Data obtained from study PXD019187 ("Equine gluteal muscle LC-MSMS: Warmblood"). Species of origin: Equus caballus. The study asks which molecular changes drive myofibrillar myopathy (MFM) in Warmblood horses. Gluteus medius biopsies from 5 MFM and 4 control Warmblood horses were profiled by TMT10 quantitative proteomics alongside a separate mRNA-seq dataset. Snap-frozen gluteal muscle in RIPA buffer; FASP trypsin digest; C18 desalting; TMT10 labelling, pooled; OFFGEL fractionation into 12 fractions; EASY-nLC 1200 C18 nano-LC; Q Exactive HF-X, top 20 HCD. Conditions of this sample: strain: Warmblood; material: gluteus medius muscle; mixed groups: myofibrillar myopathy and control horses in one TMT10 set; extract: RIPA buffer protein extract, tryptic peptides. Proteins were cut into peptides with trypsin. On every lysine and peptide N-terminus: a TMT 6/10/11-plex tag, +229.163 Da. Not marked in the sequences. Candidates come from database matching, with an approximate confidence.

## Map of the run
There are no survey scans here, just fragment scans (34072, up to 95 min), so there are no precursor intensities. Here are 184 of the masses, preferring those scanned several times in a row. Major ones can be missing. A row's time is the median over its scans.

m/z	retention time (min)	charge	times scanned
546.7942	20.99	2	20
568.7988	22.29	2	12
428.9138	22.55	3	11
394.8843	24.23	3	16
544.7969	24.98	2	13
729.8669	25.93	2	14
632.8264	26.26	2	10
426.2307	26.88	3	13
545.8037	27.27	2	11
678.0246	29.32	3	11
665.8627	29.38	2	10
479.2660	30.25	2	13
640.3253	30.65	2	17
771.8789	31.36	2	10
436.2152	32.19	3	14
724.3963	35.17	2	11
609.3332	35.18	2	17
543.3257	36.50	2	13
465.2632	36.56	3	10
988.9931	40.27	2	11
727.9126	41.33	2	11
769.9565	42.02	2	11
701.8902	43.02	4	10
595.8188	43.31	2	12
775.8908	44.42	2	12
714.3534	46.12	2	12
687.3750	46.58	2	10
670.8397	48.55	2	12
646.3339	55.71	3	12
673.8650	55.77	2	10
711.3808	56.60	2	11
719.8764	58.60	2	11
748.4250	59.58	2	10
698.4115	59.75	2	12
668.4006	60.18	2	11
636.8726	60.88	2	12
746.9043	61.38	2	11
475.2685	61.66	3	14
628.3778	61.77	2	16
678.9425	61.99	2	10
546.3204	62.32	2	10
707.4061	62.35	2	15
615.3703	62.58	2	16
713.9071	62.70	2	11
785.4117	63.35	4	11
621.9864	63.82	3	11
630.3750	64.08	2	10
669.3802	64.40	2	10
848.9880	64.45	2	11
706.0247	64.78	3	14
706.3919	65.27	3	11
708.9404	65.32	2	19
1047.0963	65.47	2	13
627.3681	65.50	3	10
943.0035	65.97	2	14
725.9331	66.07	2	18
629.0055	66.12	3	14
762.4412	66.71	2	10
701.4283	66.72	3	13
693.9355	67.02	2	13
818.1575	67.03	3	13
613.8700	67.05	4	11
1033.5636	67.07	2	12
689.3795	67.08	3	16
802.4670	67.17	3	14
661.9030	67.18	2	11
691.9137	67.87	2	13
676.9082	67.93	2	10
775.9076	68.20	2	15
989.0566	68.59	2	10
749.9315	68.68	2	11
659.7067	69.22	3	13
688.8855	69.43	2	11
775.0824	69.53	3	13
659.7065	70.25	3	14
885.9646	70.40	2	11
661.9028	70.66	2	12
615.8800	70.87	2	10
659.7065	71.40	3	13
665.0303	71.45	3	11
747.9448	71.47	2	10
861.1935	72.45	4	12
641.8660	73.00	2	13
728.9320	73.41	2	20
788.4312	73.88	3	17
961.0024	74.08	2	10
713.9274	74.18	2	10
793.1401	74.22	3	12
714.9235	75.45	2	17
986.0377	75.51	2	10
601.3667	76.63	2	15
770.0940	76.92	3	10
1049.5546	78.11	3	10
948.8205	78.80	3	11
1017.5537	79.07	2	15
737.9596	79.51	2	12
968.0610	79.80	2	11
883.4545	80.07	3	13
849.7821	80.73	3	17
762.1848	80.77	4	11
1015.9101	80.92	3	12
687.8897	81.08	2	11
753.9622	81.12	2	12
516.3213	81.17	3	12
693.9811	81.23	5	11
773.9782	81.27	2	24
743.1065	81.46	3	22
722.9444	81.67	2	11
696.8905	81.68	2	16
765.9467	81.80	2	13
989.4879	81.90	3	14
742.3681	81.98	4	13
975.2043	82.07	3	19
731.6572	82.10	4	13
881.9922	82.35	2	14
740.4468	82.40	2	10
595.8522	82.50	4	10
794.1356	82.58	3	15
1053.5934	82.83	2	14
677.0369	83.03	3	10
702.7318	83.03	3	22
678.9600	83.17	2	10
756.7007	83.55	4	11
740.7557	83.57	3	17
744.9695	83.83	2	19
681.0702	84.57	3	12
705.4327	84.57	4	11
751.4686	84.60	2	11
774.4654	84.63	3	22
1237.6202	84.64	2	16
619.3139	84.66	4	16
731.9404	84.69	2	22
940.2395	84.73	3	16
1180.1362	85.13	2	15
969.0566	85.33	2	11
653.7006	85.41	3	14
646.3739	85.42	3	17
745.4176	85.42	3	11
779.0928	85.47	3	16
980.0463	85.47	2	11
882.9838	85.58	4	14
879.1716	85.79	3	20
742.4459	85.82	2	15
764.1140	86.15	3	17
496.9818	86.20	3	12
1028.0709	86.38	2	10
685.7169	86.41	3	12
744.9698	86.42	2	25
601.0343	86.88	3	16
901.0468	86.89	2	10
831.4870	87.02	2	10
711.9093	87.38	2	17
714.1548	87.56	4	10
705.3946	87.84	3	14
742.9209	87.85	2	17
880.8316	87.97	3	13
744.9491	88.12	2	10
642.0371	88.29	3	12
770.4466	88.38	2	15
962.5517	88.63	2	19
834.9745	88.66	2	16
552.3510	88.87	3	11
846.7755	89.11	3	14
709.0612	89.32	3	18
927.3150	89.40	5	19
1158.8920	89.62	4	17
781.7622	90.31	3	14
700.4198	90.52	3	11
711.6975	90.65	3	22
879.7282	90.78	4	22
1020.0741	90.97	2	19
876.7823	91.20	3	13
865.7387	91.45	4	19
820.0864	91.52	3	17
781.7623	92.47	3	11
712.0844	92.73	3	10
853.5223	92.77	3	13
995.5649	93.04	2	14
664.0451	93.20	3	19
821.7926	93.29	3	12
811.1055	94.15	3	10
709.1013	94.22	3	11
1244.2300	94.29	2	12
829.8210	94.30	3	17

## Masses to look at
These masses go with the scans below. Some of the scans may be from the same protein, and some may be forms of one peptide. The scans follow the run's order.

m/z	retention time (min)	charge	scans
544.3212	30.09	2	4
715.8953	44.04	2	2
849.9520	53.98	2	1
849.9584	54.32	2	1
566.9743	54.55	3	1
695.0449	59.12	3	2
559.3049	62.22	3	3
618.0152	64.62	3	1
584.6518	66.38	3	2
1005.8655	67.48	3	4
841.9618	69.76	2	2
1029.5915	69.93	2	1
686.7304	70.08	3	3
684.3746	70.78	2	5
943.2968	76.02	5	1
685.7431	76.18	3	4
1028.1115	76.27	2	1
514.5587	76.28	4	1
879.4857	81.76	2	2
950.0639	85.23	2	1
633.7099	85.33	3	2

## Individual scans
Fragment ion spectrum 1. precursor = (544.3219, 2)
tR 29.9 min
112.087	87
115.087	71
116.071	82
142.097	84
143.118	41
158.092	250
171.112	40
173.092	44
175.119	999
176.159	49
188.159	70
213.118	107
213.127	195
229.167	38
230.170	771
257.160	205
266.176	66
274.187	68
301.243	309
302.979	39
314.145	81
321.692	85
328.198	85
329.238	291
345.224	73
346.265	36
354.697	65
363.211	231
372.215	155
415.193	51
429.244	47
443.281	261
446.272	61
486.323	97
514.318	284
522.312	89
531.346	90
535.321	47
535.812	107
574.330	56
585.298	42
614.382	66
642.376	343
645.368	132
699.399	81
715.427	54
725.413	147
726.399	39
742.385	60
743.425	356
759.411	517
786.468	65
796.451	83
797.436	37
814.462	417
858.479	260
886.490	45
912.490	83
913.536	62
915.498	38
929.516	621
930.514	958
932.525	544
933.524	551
Assignments: 175.119 y1, 274.187 y2, 345.224 y3, 446.272 y4, 574.330 y5, 645.368 y6, 759.411 y7, 329.238 b1, 443.281 b2, 514.318 b3, 642.376 b4, 743.425 b5, 814.462 b6, 913.536 b7, 158.092 y1-NH3, 257.160 y2-NH3, 328.198 y3-NH3, 429.244 y4-NH3, 742.385 y7-NH3, 725.413 b5-H2O, 726.399 b5-NH3, 796.451 b6-H2O, 797.436 b6-NH3, 301.243 a1, 486.323 a3, 614.382 a4, 715.427 a5, 786.468 a6, 535.321 p-H2O++, 535.812 p-NH3++, 143.118 int. AV-CO, 171.112 int. AV, 173.092 int. TA, 314.145 int. NAQ, 415.193 int. NAQT, 112.087 R-NH3 immonium, 230.170 whole tag
Match: VNAQTAVR, very high
Source protein: Myomesin 2 (MYOM2, F7AS17)

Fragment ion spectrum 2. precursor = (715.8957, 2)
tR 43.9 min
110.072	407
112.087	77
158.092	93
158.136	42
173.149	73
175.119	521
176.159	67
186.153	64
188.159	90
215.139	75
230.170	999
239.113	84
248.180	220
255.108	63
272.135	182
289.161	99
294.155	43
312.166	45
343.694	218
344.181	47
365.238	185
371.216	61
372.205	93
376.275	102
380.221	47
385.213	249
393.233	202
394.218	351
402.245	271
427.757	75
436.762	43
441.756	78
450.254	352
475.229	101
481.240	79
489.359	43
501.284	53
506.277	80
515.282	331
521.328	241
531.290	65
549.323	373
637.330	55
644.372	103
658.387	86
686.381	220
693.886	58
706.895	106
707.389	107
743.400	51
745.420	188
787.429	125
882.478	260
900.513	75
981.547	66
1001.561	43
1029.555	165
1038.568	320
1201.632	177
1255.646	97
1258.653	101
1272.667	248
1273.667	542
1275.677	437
Assignments: 175.119 y1, 289.161 y2, 402.245 y3, 531.290 y4, 644.372 y5, 745.420 y6, 882.478 y7, 981.547 y8, 1038.568 y9, 393.233 b1, 450.254 b2, 549.323 b3, 686.381 b4, 787.429 b5, 394.218 b5++, 900.513 b6, 1029.555 b7, 515.282 b7++, 158.092 y1-NH3, 272.135 y2-NH3, 441.756 b6-H2O++, 506.277 b7-H2O++, 365.238 a1, 521.328 a3, 658.387 a4, 1001.561 a7, 706.895 p-H2O++, 707.389 p-NH3++, 215.139 int. TL, 239.113 int. HT, 294.155 int. GVH, 344.181 int. TLE, 481.240 int. HTLE, 110.072 H immonium, 112.087 R-NH3 immonium, 230.170 whole tag
Match: YGVHTLEINR, very high
Source protein: Myomesin 2 (MYOM2, F7AS17)

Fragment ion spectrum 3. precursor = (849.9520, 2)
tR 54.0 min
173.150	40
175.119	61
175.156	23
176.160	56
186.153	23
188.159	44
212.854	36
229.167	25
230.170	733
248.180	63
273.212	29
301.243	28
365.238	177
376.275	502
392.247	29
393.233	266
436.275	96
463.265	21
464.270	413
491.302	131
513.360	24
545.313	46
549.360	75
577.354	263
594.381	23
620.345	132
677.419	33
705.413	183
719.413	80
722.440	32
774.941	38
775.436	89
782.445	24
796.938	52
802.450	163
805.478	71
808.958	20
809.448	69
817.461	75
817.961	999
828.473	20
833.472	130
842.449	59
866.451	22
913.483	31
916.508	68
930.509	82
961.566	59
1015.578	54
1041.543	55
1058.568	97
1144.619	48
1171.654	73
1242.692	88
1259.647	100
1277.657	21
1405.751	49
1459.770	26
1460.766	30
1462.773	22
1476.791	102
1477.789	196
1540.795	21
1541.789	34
Assignments: 376.275 y1, 491.302 y2, 620.345 y3, 719.413 y4, 866.451 y5, 393.233 b1, 464.270 b2, 577.354 b3, 705.413 b4, 833.472 b5, 802.450 y5-CH4SO, 930.509 y6-CH4SO, 1058.568 y7-CH4SO, 1171.654 y8-CH4SO, 1242.692 y9-CH4SO, 916.508 b6-CH4SO, 1015.578 b7-CH4SO, 1144.619 b8-CH4SO, 1259.647 b9-CH4SO, 365.238 a1, 436.275 a2, 549.360 a3, 677.419 a4, 805.478 a5, 817.961 p-CH4SO++, 230.170 whole tag
Match: YAIQQM[Oxidation]VEDK, very high
Source protein: Myomesin 2 (MYOM2, F7AS17)

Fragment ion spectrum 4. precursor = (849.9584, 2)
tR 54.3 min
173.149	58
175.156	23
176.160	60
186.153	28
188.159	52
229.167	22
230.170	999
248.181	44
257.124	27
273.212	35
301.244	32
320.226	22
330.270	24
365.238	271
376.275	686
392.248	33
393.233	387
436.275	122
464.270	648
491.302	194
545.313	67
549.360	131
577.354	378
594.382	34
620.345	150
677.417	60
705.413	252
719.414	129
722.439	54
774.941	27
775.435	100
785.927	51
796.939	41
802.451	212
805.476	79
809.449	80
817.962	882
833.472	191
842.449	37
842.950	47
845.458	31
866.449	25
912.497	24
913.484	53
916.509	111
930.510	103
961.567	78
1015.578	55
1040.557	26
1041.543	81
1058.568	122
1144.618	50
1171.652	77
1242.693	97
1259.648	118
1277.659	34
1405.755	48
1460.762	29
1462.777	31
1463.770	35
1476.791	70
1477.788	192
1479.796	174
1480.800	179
Same precursor as scan 3 and at about the same time. The peaks in common include scan 3's b3, b4, b5, y1, y2, y3, y4 and y5.
Assignments: 376.275 y1, 491.302 y2, 620.345 y3, 719.414 y4, 866.449 y5, 393.233 b1, 464.270 b2, 577.354 b3, 705.413 b4, 833.472 b5, 802.451 y5-CH4SO, 930.510 y6-CH4SO, 1058.568 y7-CH4SO, 1171.652 y8-CH4SO, 1242.693 y9-CH4SO, 916.509 b6-CH4SO, 1015.578 b7-CH4SO, 1144.618 b8-CH4SO, 1259.648 b9-CH4SO, 365.238 a1, 436.275 a2, 549.360 a3, 677.417 a4, 805.476 a5, 817.962 p-CH4SO++, 257.124 int. QQ, 230.170 whole tag
Match: YAIQQM[Oxidation]VEDK, very high
Source protein: Myomesin 2 (MYOM2, F7AS17)

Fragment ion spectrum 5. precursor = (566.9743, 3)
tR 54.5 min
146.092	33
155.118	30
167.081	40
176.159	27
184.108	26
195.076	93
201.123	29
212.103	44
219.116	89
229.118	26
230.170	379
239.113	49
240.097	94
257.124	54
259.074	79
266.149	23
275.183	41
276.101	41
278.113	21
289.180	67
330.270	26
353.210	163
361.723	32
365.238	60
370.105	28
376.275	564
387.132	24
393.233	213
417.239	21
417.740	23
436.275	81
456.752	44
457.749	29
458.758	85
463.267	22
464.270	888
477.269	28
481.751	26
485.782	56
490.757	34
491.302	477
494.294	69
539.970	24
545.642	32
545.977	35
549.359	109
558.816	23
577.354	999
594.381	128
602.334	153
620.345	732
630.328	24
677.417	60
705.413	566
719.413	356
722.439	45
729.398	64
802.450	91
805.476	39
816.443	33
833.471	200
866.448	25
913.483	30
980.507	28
The same neutral mass as scan 4, at another charge and at about the same time. The peaks in common include that scan's b3, b4, b5, y1, y2, y3, y4 and y5.
Assignments: 376.275 y1, 491.302 y2, 620.345 y3, 719.413 y4, 866.448 y5, 393.233 b1, 464.270 b2, 577.354 b3, 705.413 b4, 833.471 b5, 980.507 b6, 602.334 y3-H2O, 802.450 y5-CH4SO, 816.443 b5-NH3, 365.238 a1, 436.275 a2, 549.359 a3, 677.417 a4, 805.476 a5, 545.642 p-CH4SO+++, 201.123 int. VE-CO, 229.118 int. VE, 257.124 int. QQ, 276.101 int. QM[Oxidation], 230.170 whole tag, 545.977 p-CH4SO+++ 13C
Match: YAIQQM[Oxidation]VEDK, very high
Source protein: Myomesin 2 (MYOM2, F7AS17)

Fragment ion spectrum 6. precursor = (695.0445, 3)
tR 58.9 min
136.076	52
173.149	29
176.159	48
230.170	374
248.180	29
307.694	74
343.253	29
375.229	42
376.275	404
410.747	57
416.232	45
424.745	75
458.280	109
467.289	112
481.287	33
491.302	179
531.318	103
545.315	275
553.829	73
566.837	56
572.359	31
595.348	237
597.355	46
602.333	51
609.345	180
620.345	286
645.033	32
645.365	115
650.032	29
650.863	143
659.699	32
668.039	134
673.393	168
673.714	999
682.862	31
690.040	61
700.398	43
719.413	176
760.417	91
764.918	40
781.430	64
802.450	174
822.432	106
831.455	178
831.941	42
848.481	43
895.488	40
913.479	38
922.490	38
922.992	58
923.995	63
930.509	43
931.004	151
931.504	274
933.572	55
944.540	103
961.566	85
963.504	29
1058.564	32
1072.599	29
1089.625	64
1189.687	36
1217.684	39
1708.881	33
Against scan 4, this peptide measures about 384.21 Da heavier. Shared peaks include that scan's y1, y2, y3 and y4. Shifted by that mass: that scan's b2 to 848.481 (b5 here), b3 to 961.566 (b6 here), b4 to 1089.625 (b7 here), b5 to 1217.684 (b8 here).
Assignments: 376.275 y1, 491.302 y2, 620.345 y3, 719.413 y4, 343.253 b1, 458.280 b2, 307.694 b3++, 848.481 b5, 424.745 b5++, 961.566 b6, 481.287 b6++, 1089.625 b7, 545.315 b7++, 1217.684 b8, 609.345 b8++, 682.862 b9++, 602.333 y3-H2O, 802.450 y5-CH4SO, 930.509 y6-CH4SO, 1058.564 y7-CH4SO, 597.355 b3-NH3, 760.417 b4-NH3, 831.455 b5-NH3, 416.232 b5-NH3++, 944.540 b6-NH3, 1072.599 b7-NH3, 933.572 a6, 1189.687 a8, 673.714 p-CH4SO+++, 136.076 Y immonium, 230.170 whole tag
Match: LDRYAIQQM[Oxidation]VEDK, very high
Source protein: Myomesin 2 (MYOM2, F7AS17)

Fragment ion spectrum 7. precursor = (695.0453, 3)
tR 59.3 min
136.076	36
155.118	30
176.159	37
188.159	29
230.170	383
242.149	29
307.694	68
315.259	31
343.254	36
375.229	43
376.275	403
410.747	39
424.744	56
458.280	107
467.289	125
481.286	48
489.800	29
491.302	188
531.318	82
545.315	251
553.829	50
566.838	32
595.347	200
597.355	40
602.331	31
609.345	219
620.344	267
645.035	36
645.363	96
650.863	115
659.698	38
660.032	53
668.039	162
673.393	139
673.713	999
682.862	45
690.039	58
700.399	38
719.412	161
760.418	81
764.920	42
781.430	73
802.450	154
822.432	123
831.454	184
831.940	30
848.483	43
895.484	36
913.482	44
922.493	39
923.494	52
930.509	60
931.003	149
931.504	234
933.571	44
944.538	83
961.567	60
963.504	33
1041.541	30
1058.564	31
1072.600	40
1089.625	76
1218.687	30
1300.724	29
Same precursor as scan 6 and at about the same time. The peaks in common include that scan's b7, b7++, b8++, b9++, y1, y2, y3 and y4.
Assignments: 376.275 y1, 491.302 y2, 620.344 y3, 719.412 y4, 343.254 b1, 458.280 b2, 307.694 b3++, 848.483 b5, 424.744 b5++, 961.567 b6, 481.286 b6++, 1089.625 b7, 545.315 b7++, 609.345 b8++, 682.862 b9++, 602.331 y3-H2O, 802.450 y5-CH4SO, 930.509 y6-CH4SO, 1058.564 y7-CH4SO, 597.355 b3-NH3, 760.418 b4-NH3, 831.454 b5-NH3, 944.538 b6-NH3, 1072.600 b7-NH3, 1300.724 b9-CH4SO, 315.259 a1, 933.571 a6, 673.713 p-CH4SO+++, 136.076 Y immonium, 230.170 whole tag
Match: LDRYAIQQM[Oxidation]VEDK, very high
Source protein: Myomesin 2 (MYOM2, F7AS17)

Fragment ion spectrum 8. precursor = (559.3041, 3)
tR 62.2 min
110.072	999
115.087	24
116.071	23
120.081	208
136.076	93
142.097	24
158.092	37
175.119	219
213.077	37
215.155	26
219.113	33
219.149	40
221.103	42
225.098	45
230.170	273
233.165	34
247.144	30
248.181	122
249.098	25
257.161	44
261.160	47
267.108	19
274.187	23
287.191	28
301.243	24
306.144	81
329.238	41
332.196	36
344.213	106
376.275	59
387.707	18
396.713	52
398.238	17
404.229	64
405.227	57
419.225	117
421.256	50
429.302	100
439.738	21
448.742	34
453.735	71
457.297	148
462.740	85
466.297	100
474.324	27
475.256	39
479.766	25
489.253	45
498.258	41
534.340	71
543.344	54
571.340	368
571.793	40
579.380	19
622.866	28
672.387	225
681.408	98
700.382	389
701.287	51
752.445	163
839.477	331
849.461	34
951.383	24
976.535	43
Assignments: 175.119 y1, 274.187 y2, 421.256 y3, 534.340 y4, 681.408 y5, 752.445 y6, 839.477 y7, 976.535 y8, 287.191 b1, 344.213 b2, 457.297 b3, 571.340 b4, 700.382 b5, 419.225 b6++, 462.740 b7++, 498.258 b8++, 571.793 b9++, 158.092 y1-NH3, 257.161 y2-NH3, 404.229 y3-NH3, 479.766 y8-H2O++, 453.735 b7-H2O++, 489.253 b8-H2O++, 429.302 a3, 543.344 a4, 672.387 a5, 219.113 int. AF, 219.149 int. FV-CO, 225.098 int. HS, 233.165 int. FL-CO, 247.144 int. FV, 249.098 int. EH-H2O, 261.160 int. FL, 267.108 int. EH, 306.144 int. SAF, 332.196 int. AFL, 110.072 H immonium, 120.081 F immonium, 230.170 whole tag
Match: GGINEHSAFLFVR, very high
Source protein: Myomesin 2 (MYOM2, F7AS17)

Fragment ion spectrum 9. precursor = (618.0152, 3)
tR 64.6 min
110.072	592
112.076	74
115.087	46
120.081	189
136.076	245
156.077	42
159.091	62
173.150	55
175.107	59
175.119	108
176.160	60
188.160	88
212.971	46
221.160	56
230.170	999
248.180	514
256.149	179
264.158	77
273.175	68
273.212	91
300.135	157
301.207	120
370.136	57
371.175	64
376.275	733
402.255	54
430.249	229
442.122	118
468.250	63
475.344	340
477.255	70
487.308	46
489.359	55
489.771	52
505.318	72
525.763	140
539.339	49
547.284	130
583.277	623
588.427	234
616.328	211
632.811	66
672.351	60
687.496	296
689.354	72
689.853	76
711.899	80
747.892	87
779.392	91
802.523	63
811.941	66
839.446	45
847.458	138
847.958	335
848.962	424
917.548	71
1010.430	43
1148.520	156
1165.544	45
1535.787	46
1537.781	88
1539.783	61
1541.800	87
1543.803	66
Assignments: 376.275 y1, 475.344 y2, 588.427 y3, 687.496 y4, 802.523 y5, 917.548 y6, 711.899 y9++, 301.207 b1, 430.249 b2, 616.328 b3, 779.392 b4, 468.250 b5++, 525.763 b6++, 1165.544 b7, 583.277 b7++, 632.811 b8++, 689.354 b9++, 1148.520 b7-NH3, 273.212 a1, 402.255 a2, 136.076 Y immonium, 159.091 W immonium, 230.170 whole tag, 689.853 b9++ 13C
Match: AEWYRDDVLVK, very high
Source protein: Myomesin 2 (MYOM2, F7AS17)

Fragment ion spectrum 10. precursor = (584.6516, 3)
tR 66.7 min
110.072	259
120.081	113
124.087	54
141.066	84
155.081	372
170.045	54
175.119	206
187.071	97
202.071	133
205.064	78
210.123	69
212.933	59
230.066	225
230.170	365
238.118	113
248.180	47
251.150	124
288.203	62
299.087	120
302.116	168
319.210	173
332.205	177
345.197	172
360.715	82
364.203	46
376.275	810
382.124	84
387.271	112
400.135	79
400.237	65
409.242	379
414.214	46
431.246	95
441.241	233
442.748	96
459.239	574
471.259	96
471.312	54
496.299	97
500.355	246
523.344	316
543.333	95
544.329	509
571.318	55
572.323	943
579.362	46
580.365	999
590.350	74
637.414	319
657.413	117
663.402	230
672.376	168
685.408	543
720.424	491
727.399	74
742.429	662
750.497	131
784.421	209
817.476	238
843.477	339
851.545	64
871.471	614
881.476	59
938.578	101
Assignments: 175.119 y1, 496.299 y4, 543.333 b3, 672.376 b4, 110.072 H immonium, 230.170 whole tag
Match: ELAELEENVHLAR, low
Source protein: Myomesin 2 (MYOM2, F7AS17), if the peptide is right

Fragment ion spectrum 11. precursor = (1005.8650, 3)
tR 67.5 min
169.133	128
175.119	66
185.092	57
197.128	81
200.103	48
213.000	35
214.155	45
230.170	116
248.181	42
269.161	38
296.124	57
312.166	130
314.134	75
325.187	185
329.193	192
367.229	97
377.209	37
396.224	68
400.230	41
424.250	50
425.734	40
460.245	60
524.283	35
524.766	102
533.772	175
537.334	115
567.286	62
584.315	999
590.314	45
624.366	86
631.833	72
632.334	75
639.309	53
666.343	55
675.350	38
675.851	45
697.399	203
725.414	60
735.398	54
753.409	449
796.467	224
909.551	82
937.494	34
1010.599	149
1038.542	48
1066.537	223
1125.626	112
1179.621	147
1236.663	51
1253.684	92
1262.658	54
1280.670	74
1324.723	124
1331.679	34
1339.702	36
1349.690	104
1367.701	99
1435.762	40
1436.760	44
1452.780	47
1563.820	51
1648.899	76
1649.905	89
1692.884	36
Assignments: 175.119 y1, 329.193 y3, 400.230 y4, 584.315 y6, 697.399 y7, 796.467 y8, 909.551 y9, 1010.599 y10, 1125.626 y11, 1253.684 y12, 1324.723 y13, 1452.780 y14, 1648.899 y16, 367.229 b1, 424.250 b2, 537.334 b3, 624.366 b4, 753.409 b5, 377.209 b5++, 425.734 b6++, 937.494 b7, 1066.537 b8, 533.772 b8++, 1179.621 b9, 590.314 b9++, 1280.670 b10, 1367.701 b11, 1563.820 b13, 312.166 y3-NH3, 567.286 y6-NH3, 1236.663 y12-NH3, 1435.762 y14-NH3, 735.398 b5-H2O, 460.245 b7-H2O++, 524.766 b8-H2O++, 1262.658 b10-H2O, 631.833 b10-H2O++, 1349.690 b11-H2O, 675.350 b11-H2O++, 725.414 a5, 1038.542 a8, 1339.702 a11, 169.133 int. PV-CO, 185.092 int. PS, 197.128 int. PV, 200.103 int. QA, 296.124 int. SEP-H2O, 314.134 int. SEP, 325.187 int. PVQ, 396.224 int. PVQA, 524.283 int. PVQAQ, 639.309 int. PVQAQD, 230.170 whole tag, 632.334 b10-H2O++ 13C, 675.851 b11-H2O++ 13C, 1436.760 y14-NH3 13C, 1649.905 y16 13C
Match: HGLSEPSEITSPVQAQDTIVIPSAPGR, very high
Source protein: Myomesin 2 (MYOM2, F7AS17)

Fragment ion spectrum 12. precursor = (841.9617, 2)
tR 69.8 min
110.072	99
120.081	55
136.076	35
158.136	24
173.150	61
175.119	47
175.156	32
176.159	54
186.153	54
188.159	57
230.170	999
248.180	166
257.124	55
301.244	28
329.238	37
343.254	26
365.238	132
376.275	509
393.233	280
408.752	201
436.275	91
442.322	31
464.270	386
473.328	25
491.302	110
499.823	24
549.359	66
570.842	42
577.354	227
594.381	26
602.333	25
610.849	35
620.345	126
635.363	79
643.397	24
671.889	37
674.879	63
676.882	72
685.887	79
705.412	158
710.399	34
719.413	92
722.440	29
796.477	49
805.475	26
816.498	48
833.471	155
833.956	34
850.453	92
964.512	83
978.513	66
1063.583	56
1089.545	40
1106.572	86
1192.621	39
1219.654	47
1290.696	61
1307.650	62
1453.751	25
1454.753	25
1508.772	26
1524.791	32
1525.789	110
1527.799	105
Compared with scan 3, the neutral mass is about 15.98 Da lighter. Recurring here: scan 3's b2, b3, b4, b5, y1, y2, y3 and y4. Moved by the same mass: scan 3's y5 to 850.453.
Assignments: 376.275 y1, 491.302 y2, 620.345 y3, 719.413 y4, 850.453 y5, 978.513 y6, 1106.572 y7, 1219.654 y8, 1290.696 y9, 393.233 b1, 464.270 b2, 577.354 b3, 705.412 b4, 833.471 b5, 964.512 b6, 1063.583 b7, 1192.621 b8, 1307.650 b9, 602.333 y3-H2O, 1089.545 y7-NH3, 365.238 a1, 436.275 a2, 549.359 a3, 805.475 a5, 257.124 int. QQ, 136.076 Y immonium, 230.170 whole tag
Match: YAIQQMVEDK, very high
Source protein: Myomesin 2 (MYOM2, F7AS17)

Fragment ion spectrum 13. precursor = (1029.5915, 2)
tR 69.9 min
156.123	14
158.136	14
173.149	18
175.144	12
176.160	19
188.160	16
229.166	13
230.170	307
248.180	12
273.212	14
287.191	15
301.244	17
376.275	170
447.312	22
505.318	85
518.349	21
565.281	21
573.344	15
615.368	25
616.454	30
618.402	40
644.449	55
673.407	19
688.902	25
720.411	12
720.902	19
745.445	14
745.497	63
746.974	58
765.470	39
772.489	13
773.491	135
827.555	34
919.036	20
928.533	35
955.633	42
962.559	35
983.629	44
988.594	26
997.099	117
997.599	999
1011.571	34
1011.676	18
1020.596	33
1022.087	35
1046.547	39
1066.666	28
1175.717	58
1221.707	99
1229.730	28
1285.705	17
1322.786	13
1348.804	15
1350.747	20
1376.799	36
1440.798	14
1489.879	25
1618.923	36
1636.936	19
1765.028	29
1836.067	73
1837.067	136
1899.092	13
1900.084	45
Assignments: 376.275 y1, 505.318 y2, 618.402 y3, 765.470 y4, 928.533 y5, 1285.705 y8, 287.191 b1, 644.449 b2, 773.491 b3, 983.629 b5, 1440.798 b8, 720.902 b8++, 1011.571 y6-CH4SO, 1221.707 y8-CH4SO, 1350.747 y9-CH4SO, 1066.666 b6-CH4SO, 1229.730 b7-CH4SO, 1376.799 b8-CH4SO, 1489.879 b9-CH4SO, 1618.923 b10-CH4SO, 616.454 a2, 745.497 a3, 955.633 a5, 997.599 p-CH4SO++, 1020.596 p-H2O++, 230.170 whole tag
Match: GKEPLM[Oxidation]YFIEK, very high
Source protein: Myomesin 2 (MYOM2, F7AS17)

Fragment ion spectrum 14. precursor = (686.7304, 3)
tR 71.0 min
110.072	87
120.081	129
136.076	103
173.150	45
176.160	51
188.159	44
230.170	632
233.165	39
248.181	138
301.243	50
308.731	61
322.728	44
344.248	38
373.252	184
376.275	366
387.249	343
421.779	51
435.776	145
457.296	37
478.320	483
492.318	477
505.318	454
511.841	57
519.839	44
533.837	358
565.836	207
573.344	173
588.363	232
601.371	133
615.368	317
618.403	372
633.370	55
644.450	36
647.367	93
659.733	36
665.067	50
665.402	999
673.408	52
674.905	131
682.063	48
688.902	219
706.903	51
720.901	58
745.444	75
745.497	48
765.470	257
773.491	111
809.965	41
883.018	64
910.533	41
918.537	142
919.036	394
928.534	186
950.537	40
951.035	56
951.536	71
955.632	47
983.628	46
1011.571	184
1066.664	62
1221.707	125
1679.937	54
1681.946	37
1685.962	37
The same neutral mass as scan 13, in a different charge state. Shared peaks include that scan's b3, b5, b8++, y1, y2, y3, y4 and y5.
Assignments: 376.275 y1, 505.318 y2, 618.403 y3, 765.470 y4, 928.534 y5, 644.450 b2, 322.728 b2++, 773.491 b3, 387.249 b3++, 435.776 b4++, 983.628 b5, 492.318 b5++, 565.836 b6++, 647.367 b7++, 720.901 b8++, 601.371 y3-NH3, 1011.571 y6-CH4SO, 1221.707 y8-CH4SO, 1066.664 b6-CH4SO, 745.497 a3, 955.632 a5, 665.402 p-CH4SO+++, 120.081 F immonium, 136.076 Y immonium, 230.170 whole tag
Match: GKEPLM[Oxidation]YFIEK, very high
Source protein: Myomesin 2 (MYOM2, F7AS17)

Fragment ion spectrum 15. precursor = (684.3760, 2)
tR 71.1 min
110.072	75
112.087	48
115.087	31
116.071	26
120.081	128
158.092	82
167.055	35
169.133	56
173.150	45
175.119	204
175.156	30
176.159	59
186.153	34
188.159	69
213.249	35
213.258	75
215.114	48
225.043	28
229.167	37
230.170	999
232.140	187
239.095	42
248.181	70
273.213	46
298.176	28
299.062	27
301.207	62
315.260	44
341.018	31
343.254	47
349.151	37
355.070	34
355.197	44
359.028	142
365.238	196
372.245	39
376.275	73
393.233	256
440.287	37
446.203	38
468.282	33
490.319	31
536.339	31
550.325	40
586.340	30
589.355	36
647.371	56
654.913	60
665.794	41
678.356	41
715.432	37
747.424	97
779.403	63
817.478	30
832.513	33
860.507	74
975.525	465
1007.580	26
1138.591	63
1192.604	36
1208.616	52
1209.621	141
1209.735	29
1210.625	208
Assignments: 175.119 y1, 232.140 y2, 678.356 y6, 779.403 y7, 975.525 y9, 393.233 b1, 589.355 b3, 747.424 b5, 860.507 b6, 1007.580 b7, 158.092 y1-NH3, 215.114 y2-NH3, 365.238 a1, 832.513 a6, 298.176 int. PVT, 355.197 int. PVTG, 468.282 int. PVTGL, 112.087 R-NH3 immonium, 120.081 F immonium, 230.170 whole tag
Match: YPVTGLFEGR, very high
Source protein: Myomesin 2 (MYOM2, F7AS17)

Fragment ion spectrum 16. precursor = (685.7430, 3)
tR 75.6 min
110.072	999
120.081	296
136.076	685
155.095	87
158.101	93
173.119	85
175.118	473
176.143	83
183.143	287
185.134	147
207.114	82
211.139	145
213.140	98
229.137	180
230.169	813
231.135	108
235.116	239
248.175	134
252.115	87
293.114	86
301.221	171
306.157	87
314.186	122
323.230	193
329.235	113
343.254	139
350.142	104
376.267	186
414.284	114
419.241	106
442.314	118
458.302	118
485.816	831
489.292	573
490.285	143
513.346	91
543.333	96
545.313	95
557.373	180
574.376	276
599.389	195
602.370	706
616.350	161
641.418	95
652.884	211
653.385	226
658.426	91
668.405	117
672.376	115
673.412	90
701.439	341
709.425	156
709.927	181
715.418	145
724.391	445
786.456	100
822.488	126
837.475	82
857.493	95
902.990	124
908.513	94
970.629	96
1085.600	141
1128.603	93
Assignments: 175.118 y1, 323.230 y3++, 970.629 y6, 485.816 y6++, 543.333 y7++, 329.235 b1, 545.313 b3, 616.350 b4, 715.418 b5, 786.456 b6, 857.493 b7, 1085.600 b9, 230.169 whole tag
Match: VSEAVAALDPIDLKR, very high
Source protein: Myomesin 2 (MYOM2, F7AS17)

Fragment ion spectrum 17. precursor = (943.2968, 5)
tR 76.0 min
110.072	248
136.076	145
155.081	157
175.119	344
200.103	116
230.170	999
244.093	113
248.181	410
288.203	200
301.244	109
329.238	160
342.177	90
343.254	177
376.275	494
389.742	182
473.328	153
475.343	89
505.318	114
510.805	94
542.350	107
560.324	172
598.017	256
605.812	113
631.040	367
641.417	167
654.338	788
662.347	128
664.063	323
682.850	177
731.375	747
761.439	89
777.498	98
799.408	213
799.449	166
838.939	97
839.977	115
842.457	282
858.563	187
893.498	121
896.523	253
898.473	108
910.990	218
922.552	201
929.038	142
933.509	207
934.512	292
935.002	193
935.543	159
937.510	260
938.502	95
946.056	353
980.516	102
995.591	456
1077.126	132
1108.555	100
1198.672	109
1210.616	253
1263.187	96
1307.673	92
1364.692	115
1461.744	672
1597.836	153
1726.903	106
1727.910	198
Assignments: 175.119 y1, 662.347 y6, 799.408 y7, 898.473 y8, 1210.616 y11, 605.812 y11++, 1307.673 y12, 654.338 y12++, 1364.692 y13, 682.850 y13++, 1461.744 y14, 731.375 y14++, 343.254 b1, 542.350 b3, 641.417 b4, 389.742 b5++, 510.805 b7++, 839.977 b11++, 560.324 b11+++, 896.523 b12++, 598.017 b12+++, 946.056 b13++, 631.040 b13+++, 995.591 b14++, 664.063 b14+++, 1077.126 b15++, 1198.672 b17++, 799.449 b17+++, 1263.187 b18++, 842.457 b18+++, 980.516 b22+++, 155.081 int. PG, 200.103 int. QA, 244.093 int. QD, 110.072 H immonium, 136.076 Y immonium, 230.170 whole tag
Match: LQAVHLEGDKEIVVYQDELEGDAQIPGPPTNVHASEISR, very high
Source protein: Myomesin 2 (MYOM2, F7AS17)

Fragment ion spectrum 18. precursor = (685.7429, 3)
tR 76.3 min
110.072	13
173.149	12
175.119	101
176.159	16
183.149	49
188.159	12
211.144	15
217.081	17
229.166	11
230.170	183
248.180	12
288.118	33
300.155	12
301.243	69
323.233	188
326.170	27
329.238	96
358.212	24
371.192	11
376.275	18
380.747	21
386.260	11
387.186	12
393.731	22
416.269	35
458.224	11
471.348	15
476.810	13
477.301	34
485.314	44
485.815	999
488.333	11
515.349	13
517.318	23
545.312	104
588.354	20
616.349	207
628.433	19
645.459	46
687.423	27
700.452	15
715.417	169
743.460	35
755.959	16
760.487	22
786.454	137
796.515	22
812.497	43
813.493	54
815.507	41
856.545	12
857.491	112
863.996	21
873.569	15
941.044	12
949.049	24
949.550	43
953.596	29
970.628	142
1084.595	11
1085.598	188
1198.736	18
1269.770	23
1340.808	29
Same precursor as scan 16. Recurring here: that scan's b5, b6, b7, b9, y1, y3++, y6 and y6++.
Assignments: 175.119 y1, 645.459 y3, 323.233 y3++, 760.487 y4, 380.747 y4++, 873.569 y5, 970.628 y6, 485.815 y6++, 1198.736 y8, 1269.770 y9, 1340.808 y10, 755.959 y12++, 863.996 y14++, 329.238 b1, 416.269 b2, 545.312 b3, 616.349 b4, 715.417 b5, 786.454 b6, 857.491 b7, 1085.598 b9, 515.349 y2-NH3, 628.433 y3-NH3, 743.460 y4-NH3, 856.545 y5-NH3, 953.596 y6-NH3, 476.810 y6-H2O++, 477.301 y6-NH3++, 301.243 a1, 517.318 a3, 588.354 a4, 687.423 a5, 183.149 int. PI-CO, 211.144 int. PI, 217.081 int. SE, 288.118 int. SEA, 300.155 int. EAV, 326.170 int. LDP, 371.192 int. EAVA, 387.186 int. SEAV, 471.348 int. LK, 796.515 int. PIDLK, 230.170 whole tag
Match: VSEAVAALDPIDLKR, very high
Source protein: Myomesin 2 (MYOM2, F7AS17)

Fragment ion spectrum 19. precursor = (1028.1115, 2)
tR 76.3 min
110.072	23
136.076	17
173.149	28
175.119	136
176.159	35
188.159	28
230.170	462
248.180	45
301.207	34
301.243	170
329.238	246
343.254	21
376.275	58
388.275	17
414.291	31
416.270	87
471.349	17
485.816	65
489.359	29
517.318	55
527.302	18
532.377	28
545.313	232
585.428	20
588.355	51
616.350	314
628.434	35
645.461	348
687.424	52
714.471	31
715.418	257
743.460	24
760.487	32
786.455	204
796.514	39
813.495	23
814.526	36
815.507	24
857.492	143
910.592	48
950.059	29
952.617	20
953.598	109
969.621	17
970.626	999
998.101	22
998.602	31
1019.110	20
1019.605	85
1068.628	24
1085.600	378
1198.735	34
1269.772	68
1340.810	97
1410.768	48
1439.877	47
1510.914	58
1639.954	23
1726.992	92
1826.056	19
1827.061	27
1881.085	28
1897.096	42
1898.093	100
The same neutral mass as scan 16, in a different charge state. Shared peaks include that scan's b3, b4, b5, b6, b7, b9, y1 and y6.
Assignments: 175.119 y1, 532.377 y2, 645.461 y3, 760.487 y4, 970.626 y6, 1198.735 y8, 1269.772 y9, 1340.810 y10, 1439.877 y11, 1510.914 y12, 1639.954 y13, 1726.992 y14, 329.238 b1, 416.270 b2, 545.313 b3, 616.350 b4, 715.418 b5, 786.455 b6, 857.492 b7, 1085.600 b9, 1410.768 b12, 628.434 y3-NH3, 743.460 y4-NH3, 952.617 y6-H2O, 953.598 y6-NH3, 1068.628 y7-NH3, 527.302 b3-H2O, 301.243 a1, 388.275 a2, 517.318 a3, 588.355 a4, 687.424 a5, 1019.110 p-H2O++, 1019.605 p-NH3++, 471.349 int. LK, 796.514 int. PIDLK, 230.170 whole tag
Match: VSEAVAALDPIDLKR, very high
Source protein: Myomesin 2 (MYOM2, F7AS17)

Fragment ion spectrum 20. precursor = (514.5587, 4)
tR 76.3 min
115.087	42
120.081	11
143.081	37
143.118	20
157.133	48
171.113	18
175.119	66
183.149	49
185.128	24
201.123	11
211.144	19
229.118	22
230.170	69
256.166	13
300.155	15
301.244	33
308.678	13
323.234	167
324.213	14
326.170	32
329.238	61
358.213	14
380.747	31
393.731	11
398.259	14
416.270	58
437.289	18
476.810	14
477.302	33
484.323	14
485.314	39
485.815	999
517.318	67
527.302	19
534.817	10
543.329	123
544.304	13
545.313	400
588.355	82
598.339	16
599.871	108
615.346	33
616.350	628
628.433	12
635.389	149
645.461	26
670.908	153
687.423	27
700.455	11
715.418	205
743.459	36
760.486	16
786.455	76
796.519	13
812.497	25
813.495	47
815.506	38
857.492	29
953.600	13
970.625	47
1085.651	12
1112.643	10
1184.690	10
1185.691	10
Same neutral mass as scan 18, at another charge and at about the same time. The peaks in common include that scan's b7, y1, y3, y3++, y4, y4++, y6 and y6++.
Assignments: 175.119 y1, 645.461 y3, 323.234 y3++, 760.486 y4, 380.747 y4++, 437.289 y5++, 970.625 y6, 485.815 y6++, 324.213 y6+++, 1085.651 y7, 543.329 y7++, 599.871 y8++, 635.389 y9++, 670.908 y10++, 329.238 b1, 416.270 b2, 545.313 b3, 616.350 b4, 715.418 b5, 786.455 b6, 857.492 b7, 628.433 y3-NH3, 743.459 y4-NH3, 953.600 y6-NH3, 476.810 y6-H2O++, 477.302 y6-NH3++, 534.817 y7-NH3++, 398.259 b2-H2O, 527.302 b3-H2O, 598.339 b4-H2O, 301.244 a1, 517.318 a3, 588.355 a4, 687.423 a5, 115.087 int. AA-CO, 143.081 int. AA, 143.118 int. AV-CO, 157.133 int. AL-CO, 171.113 int. AV, 183.149 int. PI-CO, 185.128 int. AL, 201.123 int. LD-CO, 211.144 int. PI, 229.118 int. LD, 256.166 int. AAL, 300.155 int. EAV, 326.170 int. LDP, 230.170 whole tag
Match: VSEAVAALDPIDLKR, very high
Source protein: Myomesin 2 (MYOM2, F7AS17)

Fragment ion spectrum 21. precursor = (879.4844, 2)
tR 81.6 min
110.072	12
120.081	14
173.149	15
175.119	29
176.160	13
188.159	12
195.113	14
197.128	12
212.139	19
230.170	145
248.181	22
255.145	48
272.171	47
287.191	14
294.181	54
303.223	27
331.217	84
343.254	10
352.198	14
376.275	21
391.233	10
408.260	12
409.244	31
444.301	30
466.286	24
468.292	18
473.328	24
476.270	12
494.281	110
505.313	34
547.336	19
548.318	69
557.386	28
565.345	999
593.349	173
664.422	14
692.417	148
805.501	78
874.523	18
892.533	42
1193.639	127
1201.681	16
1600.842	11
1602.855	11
Assignments: 175.119 y1, 272.171 y2, 468.292 y4, 565.345 y5, 331.217 b1, 494.281 b2, 593.349 b3, 692.417 b4, 805.501 b5, 892.533 b6, 1193.639 b8, 255.145 y2-NH3, 548.318 y5-NH3, 476.270 b2-H2O, 874.523 b6-H2O, 303.223 a1, 466.286 a2, 664.422 a4, 195.113 int. PP, 197.128 int. PV, 294.181 int. PPV, 391.233 int. PPVP, 230.170 whole tag
Match: TYVVLSWDPPVPR, very high
Source protein: Myomesin 2 (MYOM2, F7AS17)

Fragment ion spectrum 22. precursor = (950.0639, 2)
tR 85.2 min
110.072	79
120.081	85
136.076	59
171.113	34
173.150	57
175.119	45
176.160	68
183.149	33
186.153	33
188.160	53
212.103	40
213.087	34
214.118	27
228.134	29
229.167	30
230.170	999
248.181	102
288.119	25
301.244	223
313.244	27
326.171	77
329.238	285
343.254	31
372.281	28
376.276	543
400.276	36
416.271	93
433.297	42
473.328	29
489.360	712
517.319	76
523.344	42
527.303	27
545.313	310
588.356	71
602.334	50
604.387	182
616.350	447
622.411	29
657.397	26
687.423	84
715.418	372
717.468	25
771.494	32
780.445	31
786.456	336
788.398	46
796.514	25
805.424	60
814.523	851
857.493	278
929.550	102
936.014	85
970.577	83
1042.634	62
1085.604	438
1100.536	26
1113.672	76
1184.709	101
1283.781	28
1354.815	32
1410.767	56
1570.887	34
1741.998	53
Compared with scan 20, this peptide measures about 156.09 Da lighter. Shared peaks include that scan's b1, b2, b3, b4, b5, b6 and b7. Shifted by that mass: that scan's y3 to 489.360 (y2 here), y4 to 604.387 (y3 here), y6 to 814.523 (y5 here), y7 to 929.550 (y6 here).
Assignments: 376.276 y1, 489.360 y2, 604.387 y3, 717.468 y4, 814.523 y5, 929.550 y6, 1042.634 y7, 1113.672 y8, 1184.709 y9, 1283.781 y10, 1354.815 y11, 1570.887 y13, 329.238 b1, 416.271 b2, 545.313 b3, 616.350 b4, 715.418 b5, 786.456 b6, 857.493 b7, 970.577 b8, 1085.604 b9, 1410.767 b12, 796.514 y5-H2O, 527.303 b3-H2O, 301.244 a1, 517.319 a3, 588.356 a4, 687.423 a5, 171.113 int. AV, 213.087 int. DP, 288.119 int. SEA, 326.171 int. LDP, 230.170 whole tag
Match: VSEAVAALDPIDLK, very high
Source protein: Myomesin 2 (MYOM2, F7AS17)

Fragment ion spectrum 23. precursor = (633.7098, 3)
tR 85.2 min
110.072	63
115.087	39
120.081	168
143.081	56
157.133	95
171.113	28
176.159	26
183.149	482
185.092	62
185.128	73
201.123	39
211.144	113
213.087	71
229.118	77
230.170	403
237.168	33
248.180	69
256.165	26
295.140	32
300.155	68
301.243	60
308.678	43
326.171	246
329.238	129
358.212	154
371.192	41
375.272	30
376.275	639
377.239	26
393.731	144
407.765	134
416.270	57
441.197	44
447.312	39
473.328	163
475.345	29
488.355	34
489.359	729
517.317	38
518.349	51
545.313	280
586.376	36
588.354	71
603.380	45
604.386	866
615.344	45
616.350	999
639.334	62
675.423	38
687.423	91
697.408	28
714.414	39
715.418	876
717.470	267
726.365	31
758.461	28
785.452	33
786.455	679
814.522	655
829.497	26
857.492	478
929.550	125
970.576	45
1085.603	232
The same neutral mass as scan 22, at another charge and at about the same time. Recurring here: that scan's b8, b9, y1, y2, y3, y4, y5 and y6.
Assignments: 376.275 y1, 489.359 y2, 604.386 y3, 717.470 y4, 814.522 y5, 407.765 y5++, 929.550 y6, 329.238 b1, 416.270 b2, 545.313 b3, 616.350 b4, 715.418 b5, 786.455 b6, 857.492 b7, 970.576 b8, 1085.603 b9, 586.376 y3-H2O, 697.408 b5-H2O, 301.243 a1, 517.317 a3, 588.354 a4, 687.423 a5, 758.461 a6, 829.497 a7, 115.087 int. AA-CO, 143.081 int. AA, 157.133 int. AL-CO, 171.113 int. AV, 183.149 int. PI-CO, 185.092 int. DP-CO, 185.128 int. AL, 201.123 int. LD-CO, 211.144 int. PI, 213.087 int. DP, 229.118 int. LD, 256.165 int. AAL, 300.155 int. EAV, 326.171 int. LDP, 371.192 int. EAVA, 441.197 int. DPID, 230.170 whole tag
Match: VSEAVAALDPIDLK, very high
Source protein: Myomesin 2 (MYOM2, F7AS17)

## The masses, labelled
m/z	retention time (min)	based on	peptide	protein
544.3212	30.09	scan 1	VNAQTAVR	MYOM2
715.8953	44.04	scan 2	YGVHTLEINR	MYOM2
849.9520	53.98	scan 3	YAIQQM[Oxidation]VEDK	MYOM2
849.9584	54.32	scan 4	YAIQQM[Oxidation]VEDK	MYOM2
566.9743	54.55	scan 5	YAIQQM[Oxidation]VEDK	MYOM2
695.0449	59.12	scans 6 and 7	LDRYAIQQM[Oxidation]VEDK	MYOM2
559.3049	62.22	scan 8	GGINEHSAFLFVR	MYOM2
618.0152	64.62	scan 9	AEWYRDDVLVK	MYOM2
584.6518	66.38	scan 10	ELAELEENVHLAR (uncertain)	MYOM2, if the peptide is right
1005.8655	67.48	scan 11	HGLSEPSEITSPVQAQDTIVIPSAPGR	MYOM2
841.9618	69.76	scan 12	YAIQQMVEDK	MYOM2
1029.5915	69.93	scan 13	GKEPLM[Oxidation]YFIEK	MYOM2
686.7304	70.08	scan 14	GKEPLM[Oxidation]YFIEK	MYOM2
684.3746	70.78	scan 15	YPVTGLFEGR	MYOM2
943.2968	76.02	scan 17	LQAVHLEGDKEIVVYQDELEGDAQIPGPPTNVHASEISR	MYOM2
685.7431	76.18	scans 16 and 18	VSEAVAALDPIDLKR	MYOM2
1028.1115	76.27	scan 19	VSEAVAALDPIDLKR	MYOM2
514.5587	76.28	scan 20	VSEAVAALDPIDLKR	MYOM2
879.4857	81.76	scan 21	TYVVLSWDPPVPR	MYOM2
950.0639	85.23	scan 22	VSEAVAALDPIDLK	MYOM2
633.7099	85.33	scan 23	VSEAVAALDPIDLK	MYOM2

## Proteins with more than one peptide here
- Scans 1, 2, 3, 4, 5, 6, 7, 8, 9, 11, 12, 13, 14, 15, 16, 17, 18, 19, 20, 21, 22 and 23: 13 peptides of Myomesin 2 (MYOM2, F7AS17). These scans cover residues 126-138, 209-218, 314-324, 361-373, 442-451, 471-548, 559-566 and 591-617 of its 1488 residues. Scan 10 may belong here too.